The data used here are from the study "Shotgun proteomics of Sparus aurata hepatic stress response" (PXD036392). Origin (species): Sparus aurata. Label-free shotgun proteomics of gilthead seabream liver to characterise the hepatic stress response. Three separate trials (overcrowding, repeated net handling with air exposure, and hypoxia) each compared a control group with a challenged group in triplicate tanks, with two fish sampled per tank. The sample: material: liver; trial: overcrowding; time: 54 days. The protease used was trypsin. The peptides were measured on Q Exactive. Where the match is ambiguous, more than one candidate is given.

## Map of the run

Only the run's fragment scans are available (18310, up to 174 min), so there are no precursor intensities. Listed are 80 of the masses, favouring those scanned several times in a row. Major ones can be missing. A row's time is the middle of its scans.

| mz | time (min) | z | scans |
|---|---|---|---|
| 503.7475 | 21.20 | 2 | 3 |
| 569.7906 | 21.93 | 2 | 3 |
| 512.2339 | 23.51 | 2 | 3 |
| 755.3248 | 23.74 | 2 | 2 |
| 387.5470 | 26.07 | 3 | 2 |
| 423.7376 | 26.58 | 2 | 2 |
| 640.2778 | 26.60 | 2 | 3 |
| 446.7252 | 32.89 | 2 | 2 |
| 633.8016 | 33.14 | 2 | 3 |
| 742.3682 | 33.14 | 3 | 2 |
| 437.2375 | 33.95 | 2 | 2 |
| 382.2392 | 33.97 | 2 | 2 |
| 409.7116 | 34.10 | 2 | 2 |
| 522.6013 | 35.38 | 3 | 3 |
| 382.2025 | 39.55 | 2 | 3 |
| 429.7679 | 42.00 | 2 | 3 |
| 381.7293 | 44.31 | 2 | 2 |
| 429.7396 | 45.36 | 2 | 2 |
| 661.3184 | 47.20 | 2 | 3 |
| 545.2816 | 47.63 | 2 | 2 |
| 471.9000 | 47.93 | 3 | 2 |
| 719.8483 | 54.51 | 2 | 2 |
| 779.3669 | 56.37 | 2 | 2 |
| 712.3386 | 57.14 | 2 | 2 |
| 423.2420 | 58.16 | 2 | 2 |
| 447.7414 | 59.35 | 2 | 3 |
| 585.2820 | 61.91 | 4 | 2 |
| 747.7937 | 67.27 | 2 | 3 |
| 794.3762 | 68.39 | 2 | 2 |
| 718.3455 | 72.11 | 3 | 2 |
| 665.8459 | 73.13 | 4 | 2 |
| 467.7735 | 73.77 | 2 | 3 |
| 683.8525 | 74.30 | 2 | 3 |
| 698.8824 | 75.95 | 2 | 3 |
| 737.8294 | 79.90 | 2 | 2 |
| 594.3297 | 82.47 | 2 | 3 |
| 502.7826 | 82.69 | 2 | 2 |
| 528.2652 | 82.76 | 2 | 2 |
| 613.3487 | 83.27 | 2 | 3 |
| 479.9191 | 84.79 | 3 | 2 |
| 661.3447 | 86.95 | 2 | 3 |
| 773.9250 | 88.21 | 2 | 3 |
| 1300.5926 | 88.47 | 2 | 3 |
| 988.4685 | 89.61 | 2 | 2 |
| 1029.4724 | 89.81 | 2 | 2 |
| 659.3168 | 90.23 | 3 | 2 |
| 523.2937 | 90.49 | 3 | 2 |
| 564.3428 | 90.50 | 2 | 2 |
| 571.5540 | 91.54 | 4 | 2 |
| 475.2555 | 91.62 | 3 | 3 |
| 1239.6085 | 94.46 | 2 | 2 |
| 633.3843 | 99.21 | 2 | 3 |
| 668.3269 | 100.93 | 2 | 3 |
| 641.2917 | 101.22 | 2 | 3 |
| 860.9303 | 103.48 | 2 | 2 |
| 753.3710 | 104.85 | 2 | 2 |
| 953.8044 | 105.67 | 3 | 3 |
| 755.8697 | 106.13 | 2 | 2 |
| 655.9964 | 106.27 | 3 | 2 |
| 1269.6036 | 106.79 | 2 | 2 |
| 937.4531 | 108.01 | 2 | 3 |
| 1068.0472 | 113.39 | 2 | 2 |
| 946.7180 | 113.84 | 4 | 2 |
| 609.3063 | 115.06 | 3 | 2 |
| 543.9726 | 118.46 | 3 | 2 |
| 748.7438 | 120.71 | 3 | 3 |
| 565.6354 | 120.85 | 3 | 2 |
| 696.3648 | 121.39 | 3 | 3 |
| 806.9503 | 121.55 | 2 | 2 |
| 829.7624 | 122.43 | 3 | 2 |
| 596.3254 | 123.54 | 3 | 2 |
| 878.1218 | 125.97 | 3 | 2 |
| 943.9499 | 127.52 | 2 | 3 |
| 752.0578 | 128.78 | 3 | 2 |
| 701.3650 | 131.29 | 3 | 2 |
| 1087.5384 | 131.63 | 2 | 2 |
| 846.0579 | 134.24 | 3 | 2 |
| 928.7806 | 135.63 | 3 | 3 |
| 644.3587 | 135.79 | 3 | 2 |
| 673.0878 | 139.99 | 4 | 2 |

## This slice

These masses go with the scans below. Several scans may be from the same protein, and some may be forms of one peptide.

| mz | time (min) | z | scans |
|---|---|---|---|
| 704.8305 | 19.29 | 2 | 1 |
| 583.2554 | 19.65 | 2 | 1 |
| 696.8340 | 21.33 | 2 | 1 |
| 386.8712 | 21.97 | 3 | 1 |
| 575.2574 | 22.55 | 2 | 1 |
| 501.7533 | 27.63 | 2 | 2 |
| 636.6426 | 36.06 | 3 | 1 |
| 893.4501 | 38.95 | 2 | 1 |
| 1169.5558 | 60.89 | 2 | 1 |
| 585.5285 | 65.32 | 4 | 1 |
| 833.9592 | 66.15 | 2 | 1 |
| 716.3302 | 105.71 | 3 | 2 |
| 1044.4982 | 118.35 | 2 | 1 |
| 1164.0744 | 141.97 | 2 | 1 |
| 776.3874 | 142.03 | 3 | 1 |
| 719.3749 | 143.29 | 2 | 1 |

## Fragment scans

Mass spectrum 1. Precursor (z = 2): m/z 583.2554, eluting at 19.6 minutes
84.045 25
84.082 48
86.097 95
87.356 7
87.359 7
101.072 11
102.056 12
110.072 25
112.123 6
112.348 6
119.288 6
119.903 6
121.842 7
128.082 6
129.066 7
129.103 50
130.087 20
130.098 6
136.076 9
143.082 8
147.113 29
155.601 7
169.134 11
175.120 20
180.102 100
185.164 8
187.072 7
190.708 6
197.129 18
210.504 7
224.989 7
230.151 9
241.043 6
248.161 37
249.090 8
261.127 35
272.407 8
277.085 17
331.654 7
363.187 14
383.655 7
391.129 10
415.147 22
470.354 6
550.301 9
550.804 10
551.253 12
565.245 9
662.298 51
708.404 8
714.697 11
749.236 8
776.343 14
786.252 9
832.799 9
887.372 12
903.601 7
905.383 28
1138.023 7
Peptide: IM(ox)ENPSDDTK (0.99)
From: Plectin b (LOC115567390, A0A671WN31)
Interpreted peaks: y1 (147.113), y2 (248.161), y3 (363.187), y5 (565.245), y6 (662.298), y6(2+) (331.654), y7 (776.343), y8 (905.383), b2 (261.127), y1-H2O (129.103), y1-NH3 (130.087), y2-H2O (230.151), y8-H2O (887.372), b2-CH4SO (197.129), precursor-CH4SO(2+) (551.253), M(ox)EN internal (391.129), PSDD internal (415.147), imm(E-H2O) (84.045), imm(K-NH3) (84.082), imm(L/I) (86.097), imm(E) (102.056)

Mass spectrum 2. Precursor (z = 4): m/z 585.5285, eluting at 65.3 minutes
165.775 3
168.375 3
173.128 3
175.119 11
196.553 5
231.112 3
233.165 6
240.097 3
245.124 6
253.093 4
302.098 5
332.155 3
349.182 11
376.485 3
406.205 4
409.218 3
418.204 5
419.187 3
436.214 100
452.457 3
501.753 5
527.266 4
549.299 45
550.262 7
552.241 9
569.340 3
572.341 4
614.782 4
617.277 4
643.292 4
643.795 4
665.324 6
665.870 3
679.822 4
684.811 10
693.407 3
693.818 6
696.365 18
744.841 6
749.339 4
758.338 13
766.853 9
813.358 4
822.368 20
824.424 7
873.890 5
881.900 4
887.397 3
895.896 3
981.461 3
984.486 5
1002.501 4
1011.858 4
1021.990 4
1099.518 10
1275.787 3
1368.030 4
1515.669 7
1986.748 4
Peptide: LGEHDIYRN(deam)EGTEQFISSSR (0.98)
From: trypsin (LOC115566653, A0A671WLF8)
Interpreted peaks: y1 (175.119), y3 (349.182), y4 (436.214), y5 (549.299), y6 (696.365), y7 (824.424), b5 (552.241), b6 (665.324), b8 (984.486), b9 (1099.518), b9(2+) (550.262), b10(2+) (614.782), b11(2+) (643.292), b12(2+) (693.818), b13 (1515.669), b13(2+) (758.338), b14(2+) (822.368), b15(2+) (895.896), y2-NH3 (245.124), y3-NH3 (332.155), y4-H2O (418.204), y4-NH3 (419.187), b12-H2O(2+) (684.811), b13-H2O(2+) (749.339), b14-H2O(2+) (813.358), HD internal (253.093), N(deam)EG internal (302.098), b11(2+) M+1 (643.795)

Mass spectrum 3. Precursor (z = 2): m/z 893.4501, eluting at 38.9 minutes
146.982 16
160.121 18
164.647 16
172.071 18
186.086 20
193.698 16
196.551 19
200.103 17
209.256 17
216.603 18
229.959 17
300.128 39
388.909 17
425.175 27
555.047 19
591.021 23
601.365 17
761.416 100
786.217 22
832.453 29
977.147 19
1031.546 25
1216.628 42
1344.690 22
Peptide: NGQAAQANAQAPSGPYIK (0.90)
From: Synaptosomal-associated protein (snap23, A0A671YTT1)
Interpreted peaks: y7 (761.416), y8 (832.453), y10 (1031.546), y12 (1216.628), y13 (1344.690), b2 (172.071), b3 (300.128), b5-NH3 (425.175), GQ internal (186.086), QA internal (200.103)

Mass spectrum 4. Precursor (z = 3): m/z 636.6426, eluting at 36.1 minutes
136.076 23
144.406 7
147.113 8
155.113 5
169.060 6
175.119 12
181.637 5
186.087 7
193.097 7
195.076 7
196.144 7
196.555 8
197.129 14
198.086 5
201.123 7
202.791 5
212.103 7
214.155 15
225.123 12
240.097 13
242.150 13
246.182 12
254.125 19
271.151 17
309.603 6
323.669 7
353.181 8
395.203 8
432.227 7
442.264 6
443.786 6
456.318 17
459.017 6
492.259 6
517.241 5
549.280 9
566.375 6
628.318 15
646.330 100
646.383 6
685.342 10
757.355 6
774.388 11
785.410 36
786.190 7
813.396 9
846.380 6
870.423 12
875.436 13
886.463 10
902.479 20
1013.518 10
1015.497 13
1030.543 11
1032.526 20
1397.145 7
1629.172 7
Peptide: NRPPYGQGYTQPGPGYR (0.99)
From: Trafficking from ER to golgi regulator (TFG, A0A671V126)
Interpreted peaks: y1 (175.119), y3 (395.203), y4 (492.259), y5 (549.280), y6 (646.330), y6(2+) (323.669), y7 (774.388), y8 (875.436), b2 (271.151), b5 (628.318), b6 (685.342), b7 (813.396), b8 (870.423), b9(2+) (517.241), b14(2+) (757.355), b2-NH3 (254.125), GQ internal (186.087), GPG internal (212.103), imm(Y) (136.076)

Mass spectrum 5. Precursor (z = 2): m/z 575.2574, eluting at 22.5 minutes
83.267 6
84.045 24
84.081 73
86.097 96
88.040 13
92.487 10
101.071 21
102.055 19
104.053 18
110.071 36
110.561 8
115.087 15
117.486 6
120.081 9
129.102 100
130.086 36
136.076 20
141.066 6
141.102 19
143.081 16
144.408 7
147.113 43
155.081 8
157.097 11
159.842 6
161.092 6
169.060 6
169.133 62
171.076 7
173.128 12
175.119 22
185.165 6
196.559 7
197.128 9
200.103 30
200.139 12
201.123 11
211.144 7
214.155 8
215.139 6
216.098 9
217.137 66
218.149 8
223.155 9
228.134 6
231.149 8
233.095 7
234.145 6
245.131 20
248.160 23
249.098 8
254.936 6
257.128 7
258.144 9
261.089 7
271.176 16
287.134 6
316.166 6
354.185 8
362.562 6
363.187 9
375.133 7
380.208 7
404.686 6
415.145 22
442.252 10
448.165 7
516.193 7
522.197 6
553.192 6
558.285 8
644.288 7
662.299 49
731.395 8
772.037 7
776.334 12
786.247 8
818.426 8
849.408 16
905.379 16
Compared with scan 1, this peptide measures about 16.00 Da lighter. The peaks in common include that scan's y1, y2, y3, y6, y7 and y8. Moved by the same mass: scan 1's b2 to 245.131.
Peptide: IMENPSDDTK (0.99)
From: Plectin b (LOC115567390, A0A671WN31)
Interpreted peaks: y1 (147.113), y2 (248.160), y3 (363.187), y6 (662.299), y7 (776.334), y8 (905.379), b2 (245.131), y1-H2O (129.102), y1-NH3 (130.086), y6-H2O (644.288), a2 (217.137), MEN internal (375.133), PSDD internal (415.145), PSDDT internal (516.193), imm(E-H2O) (84.045), imm(K-NH3) (84.081), imm(L/I) (86.097), imm(D) (88.040), imm(E) (102.055), imm(M) (104.053)

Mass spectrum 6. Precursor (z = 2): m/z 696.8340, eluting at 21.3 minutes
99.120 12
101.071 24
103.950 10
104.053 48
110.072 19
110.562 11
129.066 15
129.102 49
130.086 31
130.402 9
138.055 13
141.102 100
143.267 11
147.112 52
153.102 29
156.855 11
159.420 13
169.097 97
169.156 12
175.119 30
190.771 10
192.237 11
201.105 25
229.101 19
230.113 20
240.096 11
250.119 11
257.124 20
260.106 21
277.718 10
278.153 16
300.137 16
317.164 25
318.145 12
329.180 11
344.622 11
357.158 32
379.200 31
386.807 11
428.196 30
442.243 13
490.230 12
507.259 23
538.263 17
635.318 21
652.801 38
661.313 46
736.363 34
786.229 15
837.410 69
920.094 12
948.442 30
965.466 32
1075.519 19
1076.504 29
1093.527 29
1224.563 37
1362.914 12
Peptide: APMQQTTQQTMK (0.99)
From: Plectin b (LOC115567390, A0A671WN31)
Interpreted peaks: y1 (147.112), y2 (278.153), y3 (379.200), y4 (507.259), y5 (635.318), y6 (736.363), y7 (837.410), y8 (965.466), y9 (1093.527), y10 (1224.563), y11(2+) (661.313), b2 (169.097), b3 (300.137), b4 (428.196), y1-H2O (129.102), y1-NH3 (130.086), y4-NH3 (490.230), y8-NH3 (948.442), y9-H2O (1075.519), y9-NH3 (1076.504), y9-H2O(2+) (538.263), y11-NH3(2+) (652.801), a2 (141.102), PM-CO internal (201.105), PM internal (229.101), QT internal (230.113), QQ internal (257.124), MQ internal (260.106), PMQ internal (357.158), imm(Q) (101.071), imm(M) (104.053)

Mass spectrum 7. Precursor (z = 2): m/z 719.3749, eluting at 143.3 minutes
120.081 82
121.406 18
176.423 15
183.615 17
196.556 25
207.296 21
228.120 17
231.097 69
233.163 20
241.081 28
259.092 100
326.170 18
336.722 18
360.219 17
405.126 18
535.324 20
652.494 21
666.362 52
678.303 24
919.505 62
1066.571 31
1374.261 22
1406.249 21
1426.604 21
Peptide: EEIFGPVMQIFK (0.90)
From: aldehyde dehydrogenase (NAD(+)) (ALDH2, A0A671XID6)
Interpreted peaks: y4 (535.324), y5 (666.362), y8 (919.505), y9 (1066.571), b2 (259.092), b2-H2O (241.081), a2 (231.097), imm(F) (120.081)

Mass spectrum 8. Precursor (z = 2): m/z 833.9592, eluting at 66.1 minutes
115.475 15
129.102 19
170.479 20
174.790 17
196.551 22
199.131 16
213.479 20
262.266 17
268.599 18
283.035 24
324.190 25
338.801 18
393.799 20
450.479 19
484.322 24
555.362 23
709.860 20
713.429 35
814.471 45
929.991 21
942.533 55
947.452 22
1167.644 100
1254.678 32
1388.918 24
Peptide: EVLASPQQTASAPVLR (0.90)
From: Plectin b (LOC115567390, A0A671WN31)
Interpreted peaks: y4 (484.322), y5 (555.362), y7 (713.429), y8 (814.471), y9 (942.533), y11 (1167.644), y12 (1254.678), b3-H2O (324.190)

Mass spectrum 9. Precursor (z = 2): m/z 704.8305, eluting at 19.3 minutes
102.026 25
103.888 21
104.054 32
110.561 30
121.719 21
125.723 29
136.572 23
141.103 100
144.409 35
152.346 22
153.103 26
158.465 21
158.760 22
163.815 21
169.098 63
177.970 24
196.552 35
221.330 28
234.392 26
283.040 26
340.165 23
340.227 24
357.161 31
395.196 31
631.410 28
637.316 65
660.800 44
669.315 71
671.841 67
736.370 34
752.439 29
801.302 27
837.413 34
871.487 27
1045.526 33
Compared with scan 6, the neutral mass is about 15.99 Da heavier. Shared peaks include that scan's b2, y6 and y7. Moved by the same mass, divided by the ion's charge: scan 6's y11(2+) to 669.315.
Peptide: APM(ox)QQTTQQTMK (0.85)
From: Plectin b (LOC115567390, A0A671WN31)
Interpreted peaks: y6 (736.370), y7 (837.413), y11(2+) (669.315), b2 (169.098), y11-CH4SO(2+) (637.316), y11-NH3(2+) (660.800), a2 (141.103), imm(M) (104.054)

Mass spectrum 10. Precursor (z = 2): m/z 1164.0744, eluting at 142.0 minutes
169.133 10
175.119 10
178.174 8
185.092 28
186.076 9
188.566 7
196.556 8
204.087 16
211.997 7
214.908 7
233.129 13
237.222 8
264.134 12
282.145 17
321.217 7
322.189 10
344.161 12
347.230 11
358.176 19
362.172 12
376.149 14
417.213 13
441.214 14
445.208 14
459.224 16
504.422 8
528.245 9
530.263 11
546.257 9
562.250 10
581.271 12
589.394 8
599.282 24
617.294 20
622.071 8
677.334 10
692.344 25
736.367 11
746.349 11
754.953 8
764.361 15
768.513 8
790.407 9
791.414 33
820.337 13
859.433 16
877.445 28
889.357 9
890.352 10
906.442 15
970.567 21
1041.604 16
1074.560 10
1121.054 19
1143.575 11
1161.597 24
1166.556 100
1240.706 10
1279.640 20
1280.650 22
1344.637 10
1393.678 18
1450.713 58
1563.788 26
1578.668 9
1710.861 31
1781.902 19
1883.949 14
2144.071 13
Peptide: SPPYTAFLGNLPYDVSEESIK (0.99)
From: Eukaryotic translation initiation factor 4B (EIF4B, A0A671XHA2)
Interpreted peaks: y3 (347.230), y6 (692.344), y7 (791.414), y8 (906.442), y10 (1166.556), y11 (1279.640), y12 (1393.678), y13 (1450.713), y14 (1563.788), y15 (1710.861), y16 (1781.902), b2 (185.092), b3 (282.145), b4 (445.208), b5 (546.257), b6 (617.294), b7 (764.361), b8 (877.445), b11 (1161.597), b3-H2O (264.134), b5-H2O (528.245), b6-H2O (599.282), b7-H2O (746.349), b8-H2O (859.433), b11-H2O (1143.575), a4 (417.213), a7 (736.367), PYT-H2O internal (344.161), PPY internal (358.176), PYT internal (362.172), PYD internal (376.149), PPYT internal (459.224), PPYTA internal (530.263), PYDVS internal (562.250), PPYTAF internal (677.334), y11 M+1 (1280.650)

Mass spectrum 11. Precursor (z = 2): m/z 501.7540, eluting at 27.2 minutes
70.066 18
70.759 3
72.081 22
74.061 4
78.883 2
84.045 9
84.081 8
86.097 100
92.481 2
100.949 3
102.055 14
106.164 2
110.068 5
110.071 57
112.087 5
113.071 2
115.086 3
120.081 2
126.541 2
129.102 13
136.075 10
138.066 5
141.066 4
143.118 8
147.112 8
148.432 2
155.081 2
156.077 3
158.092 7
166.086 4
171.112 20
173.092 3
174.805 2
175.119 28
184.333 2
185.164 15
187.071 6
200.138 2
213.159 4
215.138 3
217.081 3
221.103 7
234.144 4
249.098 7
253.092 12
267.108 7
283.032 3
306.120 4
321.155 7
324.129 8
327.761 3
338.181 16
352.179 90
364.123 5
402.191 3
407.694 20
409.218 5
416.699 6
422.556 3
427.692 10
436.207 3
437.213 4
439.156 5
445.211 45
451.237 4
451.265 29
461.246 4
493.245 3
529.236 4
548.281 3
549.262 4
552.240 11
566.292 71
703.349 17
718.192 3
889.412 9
Peptide: LGEHDIYR (0.99)
From: trypsin (LOC115566653, A0A671WLF8)
Interpreted peaks: y1 (175.119), y2 (338.181), y3 (451.265), y4 (566.292), y5 (703.349), y5(2+) (352.179), y6(2+) (416.699), y7 (889.412), y7(2+) (445.211), b2 (171.112), b4 (437.213), b5 (552.240), y1-NH3 (158.092), y2-NH3 (321.155), y4-H2O (548.281), y4-NH3 (549.262), y6-H2O(2+) (407.694), y7-H2O(2+) (436.207), a2 (143.118), a4 (409.218), GE internal (187.071), EH-H2O internal (249.098), HD internal (253.092), EH internal (267.108), GEH-H2O internal (306.120), GEH internal (324.129), GEHD internal (439.156), HDIY internal (529.236), imm(E-H2O) (84.045), imm(L/I) (86.097), imm(E) (102.055), imm(H) (110.071), imm(R-NH3) (112.087), imm(Y) (136.075)

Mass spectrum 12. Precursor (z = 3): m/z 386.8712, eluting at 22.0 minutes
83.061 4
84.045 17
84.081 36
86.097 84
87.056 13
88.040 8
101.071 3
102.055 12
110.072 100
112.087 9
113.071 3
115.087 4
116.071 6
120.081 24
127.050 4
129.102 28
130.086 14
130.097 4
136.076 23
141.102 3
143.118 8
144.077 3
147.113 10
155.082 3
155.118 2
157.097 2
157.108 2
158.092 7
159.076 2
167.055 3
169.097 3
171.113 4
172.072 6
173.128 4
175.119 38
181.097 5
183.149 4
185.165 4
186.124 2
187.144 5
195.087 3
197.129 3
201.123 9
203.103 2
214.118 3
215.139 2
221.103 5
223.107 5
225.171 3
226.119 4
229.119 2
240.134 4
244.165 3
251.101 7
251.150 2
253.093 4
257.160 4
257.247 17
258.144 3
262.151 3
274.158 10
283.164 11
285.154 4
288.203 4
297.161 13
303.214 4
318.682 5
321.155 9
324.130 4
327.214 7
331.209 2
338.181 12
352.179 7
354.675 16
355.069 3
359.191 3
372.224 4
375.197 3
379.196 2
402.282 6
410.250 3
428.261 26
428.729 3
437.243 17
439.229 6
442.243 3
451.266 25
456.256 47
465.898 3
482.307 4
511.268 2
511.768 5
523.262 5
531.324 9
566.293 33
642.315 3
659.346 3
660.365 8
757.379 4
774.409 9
Compared with scan 11, this peptide measures about 156.10 Da heavier. Shared peaks include that scan's y1, y2, y3, y4 and y5(2+). Shifted by that mass: that scan's b2 to 327.214 (b3 here).
Peptide: RLGEHDIYR (0.99)
From: trypsin (LOC115566653, A0A671WLF8)
Interpreted peaks: y1 (175.119), y2 (338.181), y3 (451.266), y4 (566.293), y5(2+) (352.179), b3 (327.214), b4 (456.256), b5(2+) (297.161), b6(2+) (354.675), y1-H2O (157.108), y1-NH3 (158.092), y2-NH3 (321.155), b4-NH3 (439.229), a4 (428.261), LG-CO internal (143.118), LG internal (171.113), DI-CO internal (201.123), DI internal (229.119), HD internal (253.093), GEH internal (324.130), imm(E-H2O) (84.045), imm(L/I) (86.097), imm(D) (88.040), imm(E) (102.055), imm(H) (110.072), imm(R-NH3) (112.087), imm(Y) (136.076)

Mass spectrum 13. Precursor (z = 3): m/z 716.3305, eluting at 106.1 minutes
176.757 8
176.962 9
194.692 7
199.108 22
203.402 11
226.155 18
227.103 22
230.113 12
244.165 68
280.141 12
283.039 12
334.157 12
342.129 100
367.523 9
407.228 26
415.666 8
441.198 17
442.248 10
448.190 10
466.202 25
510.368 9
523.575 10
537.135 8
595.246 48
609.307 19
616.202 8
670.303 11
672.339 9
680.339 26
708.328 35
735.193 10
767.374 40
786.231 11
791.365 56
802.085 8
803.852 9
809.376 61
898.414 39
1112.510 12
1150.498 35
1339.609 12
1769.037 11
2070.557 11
Peptide: AAHGEEITPEDVMSAAMYPK (0.99)
From: Pyruvate carboxylase (PC, A0A671YZ76)
Interpreted peaks: y2 (244.165), y3 (407.228), y5 (609.307), y6 (680.339), y7 (767.374), y8 (898.414), y10 (1112.510), b3 (280.141), b5 (466.202), b6 (595.246), b7 (708.328), b8 (809.376), b11 (1150.498), y2-H2O (226.155), y8-NH3(2+) (441.198), b5-H2O (448.190), b8-H2O (791.365), TP internal (199.108), PE internal (227.103), SAA internal (230.113), PED internal (342.129)

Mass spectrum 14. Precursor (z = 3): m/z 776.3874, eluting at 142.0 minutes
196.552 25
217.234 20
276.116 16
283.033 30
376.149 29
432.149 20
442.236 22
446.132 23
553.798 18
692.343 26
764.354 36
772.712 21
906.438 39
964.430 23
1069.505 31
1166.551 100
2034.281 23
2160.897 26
Same neutral mass as scan 10, in a different charge state and at about the same time. Shared peaks include that scan's b7, y6, y8 and y10.
Peptide: SPPYTAFLGNLPYDVSEESIK (0.90)
From: Eukaryotic translation initiation factor 4B (EIF4B, A0A671XHA2)
Interpreted peaks: y6 (692.343), y8 (906.438), y9 (1069.505), y10 (1166.551), b7 (764.354), PYD internal (376.149)

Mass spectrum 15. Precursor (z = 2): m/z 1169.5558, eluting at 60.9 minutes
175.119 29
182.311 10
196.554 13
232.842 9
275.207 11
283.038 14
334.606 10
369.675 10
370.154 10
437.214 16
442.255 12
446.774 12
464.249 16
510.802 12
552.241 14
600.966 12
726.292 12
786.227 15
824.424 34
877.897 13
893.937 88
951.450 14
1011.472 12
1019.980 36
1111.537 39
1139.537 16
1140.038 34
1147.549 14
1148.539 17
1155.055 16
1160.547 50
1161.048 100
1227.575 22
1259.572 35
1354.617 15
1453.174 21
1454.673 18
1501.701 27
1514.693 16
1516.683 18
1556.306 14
Compared with scan 2, this peptide measures about 0.99 Da lighter. Recurring here: that scan's b5, y1 and y7. Moved by the same mass: that scan's b13 to 1514.693.
Peptide: LGEHDIYRNEGTEQFISSSR (0.90)
From: trypsin (LOC115566653, A0A671WLF8)
Interpreted peaks: y1 (175.119), y7 (824.424), y10 (1111.537), y12 (1354.617), y15(2+) (893.937), y16(2+) (951.450), y17(2+) (1019.980), b4 (437.214), b5 (552.241), b10 (1227.575), b13 (1514.693), y17-NH3(2+) (1011.472), precursor-H2O(2+) (1160.547), precursor-NH3(2+) (1161.048)

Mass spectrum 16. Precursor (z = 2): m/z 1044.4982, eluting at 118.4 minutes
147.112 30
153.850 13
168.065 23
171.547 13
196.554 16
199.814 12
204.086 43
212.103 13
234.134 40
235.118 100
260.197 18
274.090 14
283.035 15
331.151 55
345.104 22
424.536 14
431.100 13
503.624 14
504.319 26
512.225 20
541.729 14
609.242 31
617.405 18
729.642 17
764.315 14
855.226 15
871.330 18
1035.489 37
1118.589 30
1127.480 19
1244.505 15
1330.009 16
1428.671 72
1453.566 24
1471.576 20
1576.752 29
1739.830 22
Peptide: HPNYN(deam)SWNIDNDIMLIK (0.60) / HPNYNSWN(deam)IDNDIMLIK (0.20) / HPNYNSWNIDN(deam)DIMLIK (0.10)
The site of the modification is ambiguous.
From: trypsin (LOC115566653, A0A671WLF8)
Interpreted peaks, taking the likeliest candidate: y1 (147.112), y2 (260.197), y4 (504.319), y5 (617.405), y13 (1576.752), y14 (1739.830), b2 (235.118), b4 (512.225), b9 (1127.480), b12 (1471.576), b3-H2O (331.151), b5-H2O (609.242), b12-H2O (1453.566), precursor-H2O(2+) (1035.489), PN internal (212.103), DND internal (345.104)

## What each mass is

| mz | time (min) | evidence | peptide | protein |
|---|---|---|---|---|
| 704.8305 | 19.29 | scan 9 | APM(ox)QQTTQQTMK | Plectin b (A0A671WN31) |
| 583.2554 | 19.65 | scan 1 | IM(ox)ENPSDDTK | Plectin b (A0A671WN31) |
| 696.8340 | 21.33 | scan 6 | APMQQTTQQTMK | Plectin b (A0A671WN31) |
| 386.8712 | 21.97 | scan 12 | RLGEHDIYR | trypsin (A0A671WLF8) |
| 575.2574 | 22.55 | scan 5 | IMENPSDDTK | Plectin b (A0A671WN31) |
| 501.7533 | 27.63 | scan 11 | LGEHDIYR | trypsin (A0A671WLF8) |
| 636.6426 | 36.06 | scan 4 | NRPPYGQGYTQPGPGYR | TFG |
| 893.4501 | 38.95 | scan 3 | NGQAAQANAQAPSGPYIK | snap23 |
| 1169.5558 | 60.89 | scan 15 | LGEHDIYRNEGTEQFISSSR | trypsin (A0A671WLF8) |
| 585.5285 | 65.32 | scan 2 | LGEHDIYRN(deam)EGTEQFISSSR | trypsin (A0A671WLF8) |
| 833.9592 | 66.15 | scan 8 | EVLASPQQTASAPVLR | Plectin b (A0A671WN31) |
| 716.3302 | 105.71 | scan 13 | AAHGEEITPEDVMSAAMYPK | Pyruvate carboxylase (A0A671YZ76) |
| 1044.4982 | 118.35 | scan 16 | HPNYN(deam)SWNIDNDIMLIK (site uncertain) | trypsin (A0A671WLF8) |
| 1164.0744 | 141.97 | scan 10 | SPPYTAFLGNLPYDVSEESIK | EIF4B |
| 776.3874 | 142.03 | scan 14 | SPPYTAFLGNLPYDVSEESIK | EIF4B |
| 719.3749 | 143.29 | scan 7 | EEIFGPVMQIFK | ALDH2 |

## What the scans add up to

- Scans 1, 5, 6, 8 and 9: 3 peptides of Plectin b (LOC115567390, A0A671WN31). These scans cover residues 564-575, 1100-1115 and 2884-2893 of its 4571 residues.
- Scans 2, 11, 12, 15 and 16: 4 peptides of trypsin (LOC115566653, A0A671WLF8). These scans cover residues 145-165 and 169-185 of its 317 residues.